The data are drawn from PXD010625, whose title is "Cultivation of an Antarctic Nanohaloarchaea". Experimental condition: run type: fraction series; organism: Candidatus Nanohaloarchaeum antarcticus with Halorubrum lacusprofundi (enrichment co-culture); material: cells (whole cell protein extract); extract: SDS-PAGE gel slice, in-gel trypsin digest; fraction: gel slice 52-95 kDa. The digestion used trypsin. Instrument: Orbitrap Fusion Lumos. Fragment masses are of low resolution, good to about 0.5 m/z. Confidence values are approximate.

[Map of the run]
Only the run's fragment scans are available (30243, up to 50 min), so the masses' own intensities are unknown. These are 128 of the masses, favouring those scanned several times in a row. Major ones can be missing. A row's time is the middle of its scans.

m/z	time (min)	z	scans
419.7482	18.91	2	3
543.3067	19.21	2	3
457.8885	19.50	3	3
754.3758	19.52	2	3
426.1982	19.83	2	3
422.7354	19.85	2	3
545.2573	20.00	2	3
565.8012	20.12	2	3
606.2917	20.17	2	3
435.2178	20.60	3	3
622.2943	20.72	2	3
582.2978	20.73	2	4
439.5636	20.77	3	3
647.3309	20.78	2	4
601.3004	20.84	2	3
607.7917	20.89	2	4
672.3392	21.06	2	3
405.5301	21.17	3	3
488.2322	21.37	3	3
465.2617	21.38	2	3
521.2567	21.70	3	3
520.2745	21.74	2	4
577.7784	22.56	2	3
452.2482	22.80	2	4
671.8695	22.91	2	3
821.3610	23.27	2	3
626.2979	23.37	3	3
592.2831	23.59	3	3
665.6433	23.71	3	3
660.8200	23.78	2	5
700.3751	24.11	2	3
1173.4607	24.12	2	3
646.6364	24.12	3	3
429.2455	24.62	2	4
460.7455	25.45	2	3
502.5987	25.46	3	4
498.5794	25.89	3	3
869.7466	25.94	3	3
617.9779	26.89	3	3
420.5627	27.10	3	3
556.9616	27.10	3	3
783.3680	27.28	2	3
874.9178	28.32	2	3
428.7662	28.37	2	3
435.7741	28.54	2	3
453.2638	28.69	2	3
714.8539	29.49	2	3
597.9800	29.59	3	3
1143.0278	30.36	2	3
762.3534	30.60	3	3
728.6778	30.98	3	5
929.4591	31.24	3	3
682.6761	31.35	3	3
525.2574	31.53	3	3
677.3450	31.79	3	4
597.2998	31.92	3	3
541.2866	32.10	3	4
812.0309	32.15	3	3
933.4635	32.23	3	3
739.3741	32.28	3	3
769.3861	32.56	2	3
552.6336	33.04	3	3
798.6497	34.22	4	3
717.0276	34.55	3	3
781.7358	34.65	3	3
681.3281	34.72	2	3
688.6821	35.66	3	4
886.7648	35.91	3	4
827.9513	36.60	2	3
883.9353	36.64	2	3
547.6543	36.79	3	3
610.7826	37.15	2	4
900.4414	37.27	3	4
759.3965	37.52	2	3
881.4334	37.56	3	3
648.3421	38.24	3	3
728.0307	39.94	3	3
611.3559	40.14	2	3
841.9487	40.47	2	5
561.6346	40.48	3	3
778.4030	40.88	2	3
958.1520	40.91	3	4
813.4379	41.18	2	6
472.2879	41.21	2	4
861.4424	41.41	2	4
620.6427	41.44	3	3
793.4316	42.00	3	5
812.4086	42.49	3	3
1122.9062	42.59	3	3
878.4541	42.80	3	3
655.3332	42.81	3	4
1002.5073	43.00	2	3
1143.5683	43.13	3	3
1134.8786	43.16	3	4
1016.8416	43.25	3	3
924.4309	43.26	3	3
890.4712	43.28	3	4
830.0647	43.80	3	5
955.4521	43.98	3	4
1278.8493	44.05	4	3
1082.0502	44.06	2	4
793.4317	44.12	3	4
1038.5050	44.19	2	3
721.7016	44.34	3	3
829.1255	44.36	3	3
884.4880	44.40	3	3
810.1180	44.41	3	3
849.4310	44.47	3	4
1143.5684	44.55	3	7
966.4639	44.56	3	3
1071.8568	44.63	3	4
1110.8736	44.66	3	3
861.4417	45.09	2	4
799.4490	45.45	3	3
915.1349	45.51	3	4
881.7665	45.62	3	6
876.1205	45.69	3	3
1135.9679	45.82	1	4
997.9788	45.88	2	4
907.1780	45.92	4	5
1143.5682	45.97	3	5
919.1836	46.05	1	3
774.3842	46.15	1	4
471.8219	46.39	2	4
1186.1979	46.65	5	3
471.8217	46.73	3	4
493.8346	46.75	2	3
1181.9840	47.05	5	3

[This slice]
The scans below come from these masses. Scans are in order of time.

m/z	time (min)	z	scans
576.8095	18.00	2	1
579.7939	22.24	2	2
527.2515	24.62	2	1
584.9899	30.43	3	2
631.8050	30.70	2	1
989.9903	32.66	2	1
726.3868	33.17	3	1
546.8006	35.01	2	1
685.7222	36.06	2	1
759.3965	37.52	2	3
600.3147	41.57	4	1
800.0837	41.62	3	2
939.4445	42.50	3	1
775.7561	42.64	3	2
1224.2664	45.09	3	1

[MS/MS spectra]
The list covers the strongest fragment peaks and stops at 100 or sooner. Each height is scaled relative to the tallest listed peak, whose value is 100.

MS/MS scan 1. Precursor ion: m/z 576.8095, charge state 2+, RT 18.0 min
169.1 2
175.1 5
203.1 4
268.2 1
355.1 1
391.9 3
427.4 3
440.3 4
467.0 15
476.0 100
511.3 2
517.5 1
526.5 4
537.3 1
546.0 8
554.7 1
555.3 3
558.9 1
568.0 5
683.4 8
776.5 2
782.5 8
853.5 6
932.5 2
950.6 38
Assigned peaks: 440.3 = y3, 555.3 = y4, 683.4 = y5, 782.5 = y6, 391.9 = y6^2+, 853.5 = y7, 427.4 = y7^2+, 950.6 = y8, 476.0 = y8^2+, 526.5 = y9^2+, 203.1 = b2, 537.3 = y4-H2O, 932.5 = y8-H2O, 467.0 = y8-H2O^2+, 568.0 = precursor-H2O^2+
Leading candidate: TTPAVQDHKR (very high)

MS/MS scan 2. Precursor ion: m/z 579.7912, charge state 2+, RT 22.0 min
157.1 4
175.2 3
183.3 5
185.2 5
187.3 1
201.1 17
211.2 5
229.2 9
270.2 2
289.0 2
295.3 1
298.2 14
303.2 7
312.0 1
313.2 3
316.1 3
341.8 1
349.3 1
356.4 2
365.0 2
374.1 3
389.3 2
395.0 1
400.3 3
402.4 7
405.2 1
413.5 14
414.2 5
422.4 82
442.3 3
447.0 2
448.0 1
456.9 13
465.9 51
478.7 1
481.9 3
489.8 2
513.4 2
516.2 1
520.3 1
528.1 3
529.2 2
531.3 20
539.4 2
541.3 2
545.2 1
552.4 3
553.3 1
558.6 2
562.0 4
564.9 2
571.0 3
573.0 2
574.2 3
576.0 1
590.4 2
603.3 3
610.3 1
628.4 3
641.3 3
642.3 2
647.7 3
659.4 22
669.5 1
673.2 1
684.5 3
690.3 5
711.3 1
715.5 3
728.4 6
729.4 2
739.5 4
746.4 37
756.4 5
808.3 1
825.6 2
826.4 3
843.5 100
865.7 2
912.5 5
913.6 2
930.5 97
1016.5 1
Assigned peaks: 175.2 = y1, 303.2 = y2, 402.4 = y3, 531.3 = y4, 659.4 = y5, 746.4 = y6, 843.5 = y7, 422.4 = y7^2+, 930.5 = y8, 465.9 = y8^2+, 229.2 = b2, 316.1 = b3, 628.4 = b6, 157.1 = y1-H2O, 641.3 = y5-H2O, 728.4 = y6-H2O, 826.4 = y7-NH3, 413.5 = y7-H2O^2+, 912.5 = y8-H2O, 456.9 = y8-H2O^2+, 211.2 = b2-H2O, 298.2 = b3-H2O, 739.5 = b7-H2O, 201.1 = a2, 571.0 = precursor-H2O^2+, 913.6 = y8-H2O isotope
Leading candidate: EVSPSQEVQR (very high)

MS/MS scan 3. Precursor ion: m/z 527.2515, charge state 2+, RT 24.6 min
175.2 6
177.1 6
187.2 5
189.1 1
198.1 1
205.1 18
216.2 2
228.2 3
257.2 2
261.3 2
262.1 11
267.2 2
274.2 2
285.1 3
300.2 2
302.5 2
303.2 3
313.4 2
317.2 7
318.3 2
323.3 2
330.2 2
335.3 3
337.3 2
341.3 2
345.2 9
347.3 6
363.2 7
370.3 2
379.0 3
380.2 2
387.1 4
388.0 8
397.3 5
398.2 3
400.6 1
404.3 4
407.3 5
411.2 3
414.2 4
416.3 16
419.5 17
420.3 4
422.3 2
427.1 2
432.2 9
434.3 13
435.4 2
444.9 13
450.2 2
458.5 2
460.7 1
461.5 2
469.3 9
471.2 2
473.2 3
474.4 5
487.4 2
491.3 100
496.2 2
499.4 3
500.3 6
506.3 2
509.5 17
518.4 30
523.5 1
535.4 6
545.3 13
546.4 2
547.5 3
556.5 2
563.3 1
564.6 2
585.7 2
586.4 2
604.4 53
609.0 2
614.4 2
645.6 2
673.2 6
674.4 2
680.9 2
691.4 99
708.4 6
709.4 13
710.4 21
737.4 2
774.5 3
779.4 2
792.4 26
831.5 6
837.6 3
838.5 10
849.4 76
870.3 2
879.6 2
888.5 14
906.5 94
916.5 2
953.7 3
Assigned peaks: 175.2 = y1, 347.3 = y3, 434.3 = y4, 491.3 = y5, 604.4 = y6, 691.4 = y7, 792.4 = y8, 849.4 = y9, 906.5 = y10, 205.1 = b2, 262.1 = b3, 363.2 = b4, 450.2 = b5, 330.2 = y3-NH3, 473.2 = y5-H2O, 586.4 = y6-H2O, 831.5 = y9-H2O, 888.5 = y10-H2O, 444.9 = y10-H2O^2+, 187.2 = b2-H2O, 345.2 = b4-H2O, 432.2 = b5-H2O, 545.3 = b6-H2O, 177.1 = a2, 335.3 = a4, 422.3 = a5, 535.4 = a6, 416.3 = y9-H2O^2+ or y4-H2O, 518.4 = precursor-H2O^2+, 435.4 = y4 isotope, 546.4 = b6-H2O isotope
Leading candidate: FGGTSLGSGDR (very high)

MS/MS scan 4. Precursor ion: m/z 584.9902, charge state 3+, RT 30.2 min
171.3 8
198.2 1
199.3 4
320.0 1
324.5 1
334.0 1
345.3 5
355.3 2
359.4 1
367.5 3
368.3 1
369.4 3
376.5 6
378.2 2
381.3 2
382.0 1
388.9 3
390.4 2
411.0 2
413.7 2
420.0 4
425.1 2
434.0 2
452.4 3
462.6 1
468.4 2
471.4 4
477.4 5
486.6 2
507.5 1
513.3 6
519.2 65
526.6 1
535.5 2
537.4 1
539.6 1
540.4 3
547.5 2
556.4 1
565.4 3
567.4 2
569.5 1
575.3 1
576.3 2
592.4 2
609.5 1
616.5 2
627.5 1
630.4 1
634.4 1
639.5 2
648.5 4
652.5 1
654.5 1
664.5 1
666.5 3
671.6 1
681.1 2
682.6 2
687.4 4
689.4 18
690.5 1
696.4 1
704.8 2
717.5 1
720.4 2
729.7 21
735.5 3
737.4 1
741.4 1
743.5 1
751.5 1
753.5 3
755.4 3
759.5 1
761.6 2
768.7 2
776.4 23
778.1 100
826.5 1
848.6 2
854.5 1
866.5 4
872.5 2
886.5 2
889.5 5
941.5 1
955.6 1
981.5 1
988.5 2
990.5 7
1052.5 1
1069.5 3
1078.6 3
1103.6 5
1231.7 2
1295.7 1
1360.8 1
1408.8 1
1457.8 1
Assigned peaks: 477.4 = y4, 592.4 = y5, 689.4 = y6, 345.3 = y6^2+, 776.4 = y7, 388.9 = y7^2+, 889.5 = y8, 990.5 = y9, 1103.6 = y10, 616.5 = y11^2+, 729.7 = y13^2+, 778.1 = y14^2+, 519.2 = y14^3+, 199.3 = b2, 171.3 = a2, 690.5 = y6 isotope
Leading candidate: VVPPEKLTISPDC[+57.0215]GLK (very high)

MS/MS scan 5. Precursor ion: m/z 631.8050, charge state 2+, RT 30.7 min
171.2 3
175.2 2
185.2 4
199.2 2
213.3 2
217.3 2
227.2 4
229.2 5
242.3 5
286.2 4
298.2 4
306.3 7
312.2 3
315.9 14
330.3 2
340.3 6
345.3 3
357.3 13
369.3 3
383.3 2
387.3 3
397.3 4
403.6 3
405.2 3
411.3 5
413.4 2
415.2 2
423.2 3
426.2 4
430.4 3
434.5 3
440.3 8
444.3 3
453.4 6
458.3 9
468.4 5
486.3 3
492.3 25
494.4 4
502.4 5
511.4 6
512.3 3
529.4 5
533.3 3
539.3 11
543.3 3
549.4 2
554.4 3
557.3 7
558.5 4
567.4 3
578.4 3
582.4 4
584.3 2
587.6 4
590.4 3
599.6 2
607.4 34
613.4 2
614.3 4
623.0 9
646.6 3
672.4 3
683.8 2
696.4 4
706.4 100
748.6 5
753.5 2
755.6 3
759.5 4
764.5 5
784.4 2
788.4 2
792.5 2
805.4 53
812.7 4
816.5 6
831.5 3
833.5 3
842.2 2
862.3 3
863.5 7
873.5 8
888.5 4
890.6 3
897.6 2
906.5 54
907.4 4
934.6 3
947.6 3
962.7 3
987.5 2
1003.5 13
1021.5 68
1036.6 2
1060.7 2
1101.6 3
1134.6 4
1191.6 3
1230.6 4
Assigned peaks: 175.2 = y1, 306.3 = y2, 492.3 = y4, 607.4 = y5, 706.4 = y6, 805.4 = y7, 906.5 = y8, 1021.5 = y9, 1134.6 = y10, 1191.6 = y11, 242.3 = b3, 357.3 = b4, 458.3 = b5, 557.3 = b6, 788.4 = y7-NH3, 888.5 = y8-H2O, 1003.5 = y9-H2O, 440.3 = b5-H2O, 539.3 = b6-H2O, 753.5 = b8-H2O, 430.4 = a5, 623.0 = precursor-H2O^2+, 907.4 = y8 isotope
Leading candidate: AGLDTVVDGEMR (very high)

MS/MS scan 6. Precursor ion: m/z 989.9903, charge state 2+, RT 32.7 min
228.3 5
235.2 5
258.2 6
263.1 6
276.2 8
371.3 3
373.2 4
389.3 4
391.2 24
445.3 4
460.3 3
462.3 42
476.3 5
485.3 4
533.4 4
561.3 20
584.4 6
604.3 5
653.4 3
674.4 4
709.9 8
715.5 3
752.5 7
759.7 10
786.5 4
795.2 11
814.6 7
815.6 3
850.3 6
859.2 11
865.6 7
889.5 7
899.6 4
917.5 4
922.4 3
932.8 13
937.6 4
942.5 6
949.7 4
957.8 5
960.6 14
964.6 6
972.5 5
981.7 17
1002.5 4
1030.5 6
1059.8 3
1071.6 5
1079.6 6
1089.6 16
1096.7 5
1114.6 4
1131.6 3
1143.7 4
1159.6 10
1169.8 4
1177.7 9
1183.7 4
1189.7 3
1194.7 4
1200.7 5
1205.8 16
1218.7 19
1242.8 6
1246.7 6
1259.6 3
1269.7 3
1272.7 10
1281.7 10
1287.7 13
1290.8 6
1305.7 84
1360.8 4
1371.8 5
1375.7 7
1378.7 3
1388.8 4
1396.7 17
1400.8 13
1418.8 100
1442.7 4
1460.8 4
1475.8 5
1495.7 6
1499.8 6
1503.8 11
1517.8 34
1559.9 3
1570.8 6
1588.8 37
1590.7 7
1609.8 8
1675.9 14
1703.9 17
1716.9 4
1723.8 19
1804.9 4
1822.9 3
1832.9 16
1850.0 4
Assigned peaks: 276.2 = y2, 389.3 = y3, 476.3 = y4, 604.3 = y5, 889.5 = y7, 960.6 = y8, 1089.6 = y9, 1218.7 = y10, 1305.7 = y11, 653.4 = y11^2+, 1418.8 = y12, 709.9 = y12^2+, 1517.8 = y13, 759.7 = y13^2+, 1588.8 = y14, 795.2 = y14^2+, 1716.9 = y15, 859.2 = y15^2+, 932.8 = y16^2+, 263.1 = b2, 391.2 = b3, 462.3 = b4, 561.3 = b5, 674.4 = b6, 1246.7 = b11, 1375.7 = b12, 1503.8 = b13, 1590.7 = b14, 1703.9 = b15, 1832.9 = b16, 258.2 = y2-H2O, 371.3 = y3-H2O, 715.5 = y6-H2O, 942.5 = y8-H2O, 1071.6 = y9-H2O, 1200.7 = y10-H2O, 1287.7 = y11-H2O, 1400.8 = y12-H2O, 1499.8 = y13-H2O, 1570.8 = y14-H2O, 373.2 = b3-H2O, 445.3 = b4-NH3, 1002.5 = b9-NH3, 235.2 = a2, 533.4 = a5, 1475.8 = a13, 1675.9 = a15, 1804.9 = a16
Leading candidate: DFQAVISEEAREQSIEK (very high)

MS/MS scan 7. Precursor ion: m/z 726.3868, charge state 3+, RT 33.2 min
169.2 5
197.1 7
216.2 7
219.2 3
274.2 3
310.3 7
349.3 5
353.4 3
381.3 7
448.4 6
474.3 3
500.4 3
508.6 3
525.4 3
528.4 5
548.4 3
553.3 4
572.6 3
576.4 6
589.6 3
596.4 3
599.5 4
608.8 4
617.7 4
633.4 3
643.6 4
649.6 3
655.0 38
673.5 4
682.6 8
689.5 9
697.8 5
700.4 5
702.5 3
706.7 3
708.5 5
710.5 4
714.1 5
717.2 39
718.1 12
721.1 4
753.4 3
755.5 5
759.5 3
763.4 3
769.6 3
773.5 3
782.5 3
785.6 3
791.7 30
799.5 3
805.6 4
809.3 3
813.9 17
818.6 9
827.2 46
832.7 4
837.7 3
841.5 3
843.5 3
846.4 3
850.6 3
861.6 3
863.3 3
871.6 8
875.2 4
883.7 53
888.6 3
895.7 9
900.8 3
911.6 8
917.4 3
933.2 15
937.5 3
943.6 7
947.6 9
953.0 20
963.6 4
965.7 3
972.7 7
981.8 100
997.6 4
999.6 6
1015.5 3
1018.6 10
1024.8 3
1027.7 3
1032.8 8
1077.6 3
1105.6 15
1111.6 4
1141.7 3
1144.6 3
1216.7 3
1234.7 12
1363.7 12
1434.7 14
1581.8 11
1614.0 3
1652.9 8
Assigned peaks: 349.3 = y3, 448.4 = y4, 576.4 = y5, 689.5 = y6, 818.6 = y7, 947.6 = y8, 474.3 = y8^2+, 1018.6 = y9, 1105.6 = y10, 553.3 = y10^2+, 1234.7 = y11, 1363.7 = y12, 682.6 = y12^2+, 1434.7 = y13, 1581.8 = y14, 791.7 = y14^2+, 1652.9 = y15, 827.2 = y15^2+, 883.7 = y16^2+, 933.2 = y17^2+, 981.8 = y18^2+, 655.0 = y18^3+, 216.2 = b2, 525.4 = b5, 596.4 = b6, 943.6 = b9, 1216.7 = y11-H2O, 1141.7 = b11-H2O
Leading candidate: SKPVIAFAEESAEELKVSSR (very high)

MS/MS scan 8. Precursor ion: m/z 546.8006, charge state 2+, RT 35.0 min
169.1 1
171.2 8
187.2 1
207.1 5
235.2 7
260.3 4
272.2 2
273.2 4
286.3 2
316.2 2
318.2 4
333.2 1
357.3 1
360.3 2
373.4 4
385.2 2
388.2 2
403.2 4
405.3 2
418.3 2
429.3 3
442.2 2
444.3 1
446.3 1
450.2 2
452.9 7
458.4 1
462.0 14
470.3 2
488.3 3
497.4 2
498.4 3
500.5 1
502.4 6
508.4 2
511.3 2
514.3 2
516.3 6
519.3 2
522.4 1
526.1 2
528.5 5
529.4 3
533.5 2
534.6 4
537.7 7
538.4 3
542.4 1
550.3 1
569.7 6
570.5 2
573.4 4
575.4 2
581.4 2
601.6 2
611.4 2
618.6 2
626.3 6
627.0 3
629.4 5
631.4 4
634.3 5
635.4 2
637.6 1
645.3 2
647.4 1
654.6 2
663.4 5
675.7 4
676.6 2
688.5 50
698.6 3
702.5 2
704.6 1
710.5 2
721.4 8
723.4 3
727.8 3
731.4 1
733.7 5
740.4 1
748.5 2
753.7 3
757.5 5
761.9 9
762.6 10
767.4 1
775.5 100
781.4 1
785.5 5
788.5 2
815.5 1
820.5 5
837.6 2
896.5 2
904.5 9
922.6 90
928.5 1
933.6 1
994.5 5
Assigned peaks: 260.3 = y2, 373.4 = y3, 502.4 = y4, 631.4 = y5, 688.5 = y6, 775.5 = y7, 922.6 = y8, 462.0 = y8^2+, 171.2 = b2, 318.2 = b3, 405.3 = b4, 757.5 = y7-H2O, 904.5 = y8-H2O, 573.4 = b6-H2O
Leading candidate: GLFSGEELLK (high); or GIFSGEELLK (very low)
Mass alone cannot separate the I and L versions.

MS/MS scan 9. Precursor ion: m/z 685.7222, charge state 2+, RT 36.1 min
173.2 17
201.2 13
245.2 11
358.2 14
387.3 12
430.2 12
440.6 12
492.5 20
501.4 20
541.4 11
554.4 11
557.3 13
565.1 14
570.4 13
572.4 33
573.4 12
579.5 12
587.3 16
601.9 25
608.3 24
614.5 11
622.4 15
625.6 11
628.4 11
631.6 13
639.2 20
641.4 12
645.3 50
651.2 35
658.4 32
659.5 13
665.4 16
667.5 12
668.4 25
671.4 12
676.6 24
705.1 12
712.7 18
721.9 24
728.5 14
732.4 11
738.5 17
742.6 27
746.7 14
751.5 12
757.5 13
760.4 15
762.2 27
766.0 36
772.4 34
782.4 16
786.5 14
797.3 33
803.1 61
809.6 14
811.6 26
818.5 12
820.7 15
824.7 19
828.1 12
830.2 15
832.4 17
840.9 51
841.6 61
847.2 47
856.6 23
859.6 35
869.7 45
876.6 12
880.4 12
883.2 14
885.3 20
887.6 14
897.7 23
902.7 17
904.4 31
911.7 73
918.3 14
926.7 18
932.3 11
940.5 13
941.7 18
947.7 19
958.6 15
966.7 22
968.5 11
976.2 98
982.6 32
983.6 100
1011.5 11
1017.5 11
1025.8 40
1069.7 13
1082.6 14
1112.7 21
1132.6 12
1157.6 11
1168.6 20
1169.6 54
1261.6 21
Assigned peaks: no ion series assigned
Leading candidate: no reliable match

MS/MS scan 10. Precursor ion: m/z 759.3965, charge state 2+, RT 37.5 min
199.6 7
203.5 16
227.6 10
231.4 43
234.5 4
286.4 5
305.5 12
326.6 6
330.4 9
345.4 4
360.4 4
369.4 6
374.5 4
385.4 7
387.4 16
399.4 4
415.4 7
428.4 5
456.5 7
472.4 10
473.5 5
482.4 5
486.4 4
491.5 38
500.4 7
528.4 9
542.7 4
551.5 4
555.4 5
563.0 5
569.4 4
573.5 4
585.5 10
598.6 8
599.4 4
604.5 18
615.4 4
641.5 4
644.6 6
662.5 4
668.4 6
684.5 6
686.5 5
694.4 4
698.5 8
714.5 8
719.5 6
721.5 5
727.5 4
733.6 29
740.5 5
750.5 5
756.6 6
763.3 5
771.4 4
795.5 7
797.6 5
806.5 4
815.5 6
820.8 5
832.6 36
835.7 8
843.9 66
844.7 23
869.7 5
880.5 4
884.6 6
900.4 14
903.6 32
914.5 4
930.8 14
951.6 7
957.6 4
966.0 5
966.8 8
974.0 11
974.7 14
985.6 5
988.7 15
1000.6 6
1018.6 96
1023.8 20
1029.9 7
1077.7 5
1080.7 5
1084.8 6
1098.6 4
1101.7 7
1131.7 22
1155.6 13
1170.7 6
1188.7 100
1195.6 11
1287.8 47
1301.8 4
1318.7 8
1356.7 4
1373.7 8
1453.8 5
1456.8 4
Assigned peaks: 305.5 = y3, 491.5 = y4, 604.5 = y5, 733.6 = y6, 832.6 = y7, 903.6 = y8, 1018.6 = y9, 1131.7 = y10, 1188.7 = y11, 1287.8 = y12, 231.4 = b2, 330.4 = b3, 387.4 = b4, 500.4 = b5, 615.4 = b6, 686.5 = b7, 914.5 = b9, 815.5 = y7-NH3, 1000.6 = y9-H2O, 1170.7 = y11-H2O, 369.4 = b4-H2O, 482.4 = b5-H2O, 668.4 = b7-H2O, 1195.6 = b11-H2O, 203.5 = a2, 472.4 = a5
Leading candidate: TEVGIDAVEIWTGK (very high)

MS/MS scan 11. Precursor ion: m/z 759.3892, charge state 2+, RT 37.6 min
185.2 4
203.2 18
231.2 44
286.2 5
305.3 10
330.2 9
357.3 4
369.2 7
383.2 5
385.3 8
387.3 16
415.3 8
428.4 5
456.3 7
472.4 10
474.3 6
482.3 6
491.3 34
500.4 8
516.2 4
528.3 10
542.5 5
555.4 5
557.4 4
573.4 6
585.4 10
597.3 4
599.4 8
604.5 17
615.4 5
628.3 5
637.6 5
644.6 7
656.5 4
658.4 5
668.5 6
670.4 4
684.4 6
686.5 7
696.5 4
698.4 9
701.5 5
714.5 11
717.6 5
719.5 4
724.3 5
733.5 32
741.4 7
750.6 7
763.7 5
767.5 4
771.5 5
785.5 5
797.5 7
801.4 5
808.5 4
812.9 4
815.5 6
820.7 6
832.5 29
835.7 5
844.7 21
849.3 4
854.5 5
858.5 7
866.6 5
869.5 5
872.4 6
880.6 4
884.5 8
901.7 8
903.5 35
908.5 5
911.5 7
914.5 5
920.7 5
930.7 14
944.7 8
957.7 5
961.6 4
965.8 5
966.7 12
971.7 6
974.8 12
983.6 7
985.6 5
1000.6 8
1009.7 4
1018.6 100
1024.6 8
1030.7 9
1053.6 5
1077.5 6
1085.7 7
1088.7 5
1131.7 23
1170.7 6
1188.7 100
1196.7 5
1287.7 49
Same precursor as scan 10 and at about the same time. The peaks in common include that scan's y5, y6, y7, y8, y9, y10, y11 and y12.
Assigned peaks: 305.3 = y3, 491.3 = y4, 604.5 = y5, 733.5 = y6, 832.5 = y7, 903.5 = y8, 1018.6 = y9, 1131.7 = y10, 1188.7 = y11, 1287.7 = y12, 231.2 = b2, 330.2 = b3, 387.3 = b4, 500.4 = b5, 615.4 = b6, 686.5 = b7, 785.5 = b8, 914.5 = b9, 474.3 = y4-NH3, 815.5 = y7-NH3, 1000.6 = y9-H2O, 1170.7 = y11-H2O, 369.2 = b4-H2O, 482.3 = b5-H2O, 597.3 = b6-H2O, 668.5 = b7-H2O, 767.5 = b8-H2O, 1009.7 = b10-H2O, 203.2 = a2, 472.4 = a5, 658.4 = a7
Leading candidate: TEVGIDAVEIWTGK (high)

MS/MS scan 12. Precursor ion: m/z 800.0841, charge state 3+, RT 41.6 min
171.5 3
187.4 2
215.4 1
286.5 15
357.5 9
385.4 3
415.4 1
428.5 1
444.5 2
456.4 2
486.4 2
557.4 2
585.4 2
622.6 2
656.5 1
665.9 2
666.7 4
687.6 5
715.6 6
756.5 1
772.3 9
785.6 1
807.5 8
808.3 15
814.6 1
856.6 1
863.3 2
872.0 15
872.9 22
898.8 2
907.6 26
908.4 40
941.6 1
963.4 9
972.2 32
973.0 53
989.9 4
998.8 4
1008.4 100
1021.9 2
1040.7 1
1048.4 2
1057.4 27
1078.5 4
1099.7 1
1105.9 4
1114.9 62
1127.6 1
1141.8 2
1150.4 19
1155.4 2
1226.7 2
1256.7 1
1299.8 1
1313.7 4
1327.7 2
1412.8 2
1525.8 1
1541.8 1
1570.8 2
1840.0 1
Assigned peaks: 444.5 = y4, 687.6 = y6, 665.9 = y11^2+, 715.6 = y12^2+, 772.3 = y13^2+, 807.5 = y14^2+, 872.0 = y15^2+, 907.6 = y16^2+, 972.2 = y17^2+, 1057.4 = y19^2+, 1114.9 = y20^2+, 1150.4 = y21^2+, 171.5 = b2, 286.5 = b3, 385.4 = b4, 456.4 = b5, 963.4 = y17-H2O^2+, 998.8 = y18-H2O^2+, 1105.9 = y20-H2O^2+, 357.5 = a4
Leading candidate: VADVAEAEALVSWVRDNEGVLR (very high)

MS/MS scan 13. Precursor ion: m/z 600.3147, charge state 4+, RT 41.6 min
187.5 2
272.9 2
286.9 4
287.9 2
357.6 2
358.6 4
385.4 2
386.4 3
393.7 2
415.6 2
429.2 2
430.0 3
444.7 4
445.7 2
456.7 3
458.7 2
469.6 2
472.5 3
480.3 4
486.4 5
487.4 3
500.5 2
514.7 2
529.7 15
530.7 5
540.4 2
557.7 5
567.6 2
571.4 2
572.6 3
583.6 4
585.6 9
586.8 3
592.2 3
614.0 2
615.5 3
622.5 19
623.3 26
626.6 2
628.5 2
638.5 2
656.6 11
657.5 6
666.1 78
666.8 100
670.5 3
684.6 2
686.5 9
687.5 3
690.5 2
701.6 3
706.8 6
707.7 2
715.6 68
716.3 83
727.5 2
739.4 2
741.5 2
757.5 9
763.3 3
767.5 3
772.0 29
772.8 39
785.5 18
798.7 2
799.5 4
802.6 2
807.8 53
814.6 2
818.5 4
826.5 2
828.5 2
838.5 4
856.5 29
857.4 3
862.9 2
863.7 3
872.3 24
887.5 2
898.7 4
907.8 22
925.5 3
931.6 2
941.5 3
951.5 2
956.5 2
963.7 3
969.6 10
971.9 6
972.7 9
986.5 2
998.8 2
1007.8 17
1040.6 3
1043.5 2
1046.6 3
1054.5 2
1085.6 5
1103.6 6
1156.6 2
Same neutral mass as scan 12, in a different charge state and at about the same time. Shared peaks include scan 12's b4, y11^2+, y12^2+, y13^2+, y14^2+, y15^2+ and y16^2+.
Assigned peaks: 802.6 = y7, 529.7 = y9^2+, 622.5 = y10^2+, 666.1 = y11^2+, 715.6 = y12^2+, 772.0 = y13^2+, 807.8 = y14^2+, 872.3 = y15^2+, 907.8 = y16^2+, 1007.8 = y18^2+, 385.4 = b4, 656.6 = b7, 785.5 = b8, 856.5 = b9, 969.6 = b10, 670.5 = y6-NH3, 838.5 = b9-H2O, 757.5 = a8, 657.5 = b7 isotope, 857.4 = b9 isotope
Leading candidate: VADVAEAEALVSWVRDNEGVLR (very high)

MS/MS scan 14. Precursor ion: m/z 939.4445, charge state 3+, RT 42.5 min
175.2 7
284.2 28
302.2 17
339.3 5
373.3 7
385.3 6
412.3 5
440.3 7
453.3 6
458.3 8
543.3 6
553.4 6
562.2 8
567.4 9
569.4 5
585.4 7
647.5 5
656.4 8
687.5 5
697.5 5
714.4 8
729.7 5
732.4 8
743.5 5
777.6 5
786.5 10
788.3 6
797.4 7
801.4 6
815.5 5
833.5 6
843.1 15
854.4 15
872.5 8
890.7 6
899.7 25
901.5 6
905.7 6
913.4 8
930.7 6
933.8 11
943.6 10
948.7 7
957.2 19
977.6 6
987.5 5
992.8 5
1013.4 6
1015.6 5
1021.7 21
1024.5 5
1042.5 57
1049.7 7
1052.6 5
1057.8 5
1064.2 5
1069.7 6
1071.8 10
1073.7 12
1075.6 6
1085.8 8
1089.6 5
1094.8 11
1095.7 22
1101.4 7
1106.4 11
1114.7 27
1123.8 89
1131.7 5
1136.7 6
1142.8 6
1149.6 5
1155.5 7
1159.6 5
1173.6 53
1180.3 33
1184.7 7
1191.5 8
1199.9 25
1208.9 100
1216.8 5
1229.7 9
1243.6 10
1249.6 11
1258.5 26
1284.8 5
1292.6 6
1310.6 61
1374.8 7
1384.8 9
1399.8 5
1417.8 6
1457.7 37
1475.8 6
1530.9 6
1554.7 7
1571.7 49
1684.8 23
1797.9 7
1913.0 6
Assigned peaks: 175.2 = y1, 453.3 = y3, 567.4 = y4, 797.4 = y6, 854.4 = y7, 1042.5 = y9, 1173.6 = y10, 1310.6 = y11, 1457.7 = y12, 1571.7 = y13, 786.5 = y13^2+, 1684.8 = y14, 843.1 = y14^2+, 1797.9 = y15, 899.7 = y15^2+, 1913.0 = y16, 957.2 = y16^2+, 1021.7 = y17^2+, 1123.8 = y19^2+, 1180.3 = y20^2+, 1208.9 = y21^2+, 1258.5 = y22^2+, 302.2 = b3, 458.3 = b5, 1024.5 = y9-H2O, 1155.5 = y10-H2O, 1292.6 = y11-H2O, 1554.7 = y13-NH3, 440.3 = b5-H2O, 553.4 = b6-H2O, 373.3 = a4, 284.2 = b3-H2O or y4^2+, 1114.7 = y19-H2O^2+ or b11-H2O, 933.8 = precursor-H2O^3+
Leading candidate: TSLVGLGFEDLLNFHMTSGTENYDR (very high)

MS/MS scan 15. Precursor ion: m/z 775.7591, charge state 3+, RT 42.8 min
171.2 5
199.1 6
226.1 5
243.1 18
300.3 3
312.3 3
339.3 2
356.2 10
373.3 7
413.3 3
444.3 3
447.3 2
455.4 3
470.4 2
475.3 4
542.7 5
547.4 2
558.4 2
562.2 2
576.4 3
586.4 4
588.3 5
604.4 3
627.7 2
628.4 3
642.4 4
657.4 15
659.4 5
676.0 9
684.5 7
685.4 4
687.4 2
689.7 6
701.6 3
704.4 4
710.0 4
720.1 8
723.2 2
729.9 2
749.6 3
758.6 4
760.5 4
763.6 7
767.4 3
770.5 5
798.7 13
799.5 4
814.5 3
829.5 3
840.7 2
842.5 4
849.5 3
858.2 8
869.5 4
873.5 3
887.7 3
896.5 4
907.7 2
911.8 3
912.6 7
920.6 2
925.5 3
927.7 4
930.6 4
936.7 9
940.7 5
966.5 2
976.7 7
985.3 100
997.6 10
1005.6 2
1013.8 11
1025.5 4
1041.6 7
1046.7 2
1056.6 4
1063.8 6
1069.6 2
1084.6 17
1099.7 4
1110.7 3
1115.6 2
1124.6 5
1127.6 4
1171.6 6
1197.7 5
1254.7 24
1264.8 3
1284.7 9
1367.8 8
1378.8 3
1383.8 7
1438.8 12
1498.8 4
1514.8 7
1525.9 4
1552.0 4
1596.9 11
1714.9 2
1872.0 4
Assigned peaks: 642.4 = y6, 770.5 = y7, 997.6 = y10, 1084.6 = y11, 1197.7 = y12, 1254.7 = y13, 1438.8 = y15, 1552.0 = y16, 1714.9 = y17, 858.2 = y17^2+, 907.7 = y18^2+, 1013.8 = y20^2+, 199.1 = b2, 300.3 = b3, 842.5 = b17^2+, 356.2 = y11-H2O^3+, 1110.7 = b11-H2O, 171.2 = a2
Leading candidate: VVTPDVYIAIGISGAVQHVAGMK (very high)

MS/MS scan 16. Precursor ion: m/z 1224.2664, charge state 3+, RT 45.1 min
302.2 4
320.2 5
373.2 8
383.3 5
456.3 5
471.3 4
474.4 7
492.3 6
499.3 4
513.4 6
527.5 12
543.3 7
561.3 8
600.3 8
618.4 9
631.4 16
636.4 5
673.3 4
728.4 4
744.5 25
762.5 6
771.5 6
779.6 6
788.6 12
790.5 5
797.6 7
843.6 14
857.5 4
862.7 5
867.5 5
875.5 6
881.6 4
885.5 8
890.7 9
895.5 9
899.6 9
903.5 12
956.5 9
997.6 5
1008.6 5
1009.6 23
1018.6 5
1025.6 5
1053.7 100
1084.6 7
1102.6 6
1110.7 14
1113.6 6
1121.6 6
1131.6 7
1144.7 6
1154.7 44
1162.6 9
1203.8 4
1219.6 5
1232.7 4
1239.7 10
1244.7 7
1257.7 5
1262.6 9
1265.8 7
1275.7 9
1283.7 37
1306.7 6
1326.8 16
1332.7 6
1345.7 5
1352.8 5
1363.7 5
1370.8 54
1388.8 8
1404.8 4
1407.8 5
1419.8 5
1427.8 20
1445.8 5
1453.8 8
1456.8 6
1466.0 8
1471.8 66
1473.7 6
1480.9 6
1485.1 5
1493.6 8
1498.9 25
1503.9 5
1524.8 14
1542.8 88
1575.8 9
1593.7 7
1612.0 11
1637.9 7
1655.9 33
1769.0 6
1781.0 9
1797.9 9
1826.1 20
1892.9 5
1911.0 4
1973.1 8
Assigned peaks: 1388.8 = y11, 1154.7 = y20^2+, 320.2 = b3, 492.3 = b5, 636.4 = b7, 790.5 = b9, 903.5 = b10, 1018.6 = b11, 1131.6 = b12, 1262.6 = b13, 1363.7 = b14, 1593.7 = b16, 1797.9 = b18, 899.6 = b18^2+, 1911.0 = b19, 1084.6 = y9-NH3, 1370.8 = y11-H2O, 302.2 = b3-H2O, 373.2 = b4-H2O, 561.3 = b6-H2O, 618.4 = b7-H2O, 885.5 = b10-H2O, 1113.6 = b12-H2O, 1345.7 = b14-H2O, 1575.8 = b16-H2O, 890.7 = b18-H2O^2+, 1892.9 = b19-H2O
Leading candidate: SMTATSGPGIDLMTETFGLIATSE[+57.0215]TPLVIC[+57.0215]NVMR (very low)

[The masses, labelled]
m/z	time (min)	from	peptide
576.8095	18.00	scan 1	TTPAVQDHKR
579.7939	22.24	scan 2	EVSPSQEVQR
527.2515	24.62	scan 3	FGGTSLGSGDR
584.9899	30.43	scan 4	VVPPEKLTISPDC[+57.0215]GLK
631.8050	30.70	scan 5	AGLDTVVDGEMR
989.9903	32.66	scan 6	DFQAVISEEAREQSIEK
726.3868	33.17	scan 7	SKPVIAFAEESAEELKVSSR
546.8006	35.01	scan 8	GLFSGEELLK
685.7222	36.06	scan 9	not assigned
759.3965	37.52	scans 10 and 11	TEVGIDAVEIWTGK
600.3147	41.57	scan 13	VADVAEAEALVSWVRDNEGVLR
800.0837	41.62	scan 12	VADVAEAEALVSWVRDNEGVLR
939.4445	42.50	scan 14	TSLVGLGFEDLLNFHMTSGTENYDR
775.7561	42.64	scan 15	VVTPDVYIAIGISGAVQHVAGMK
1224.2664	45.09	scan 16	SMTATSGPGIDLMTETFGLIATSE[+57.0215]TPLVIC[+57.0215]NVMR (only a guess)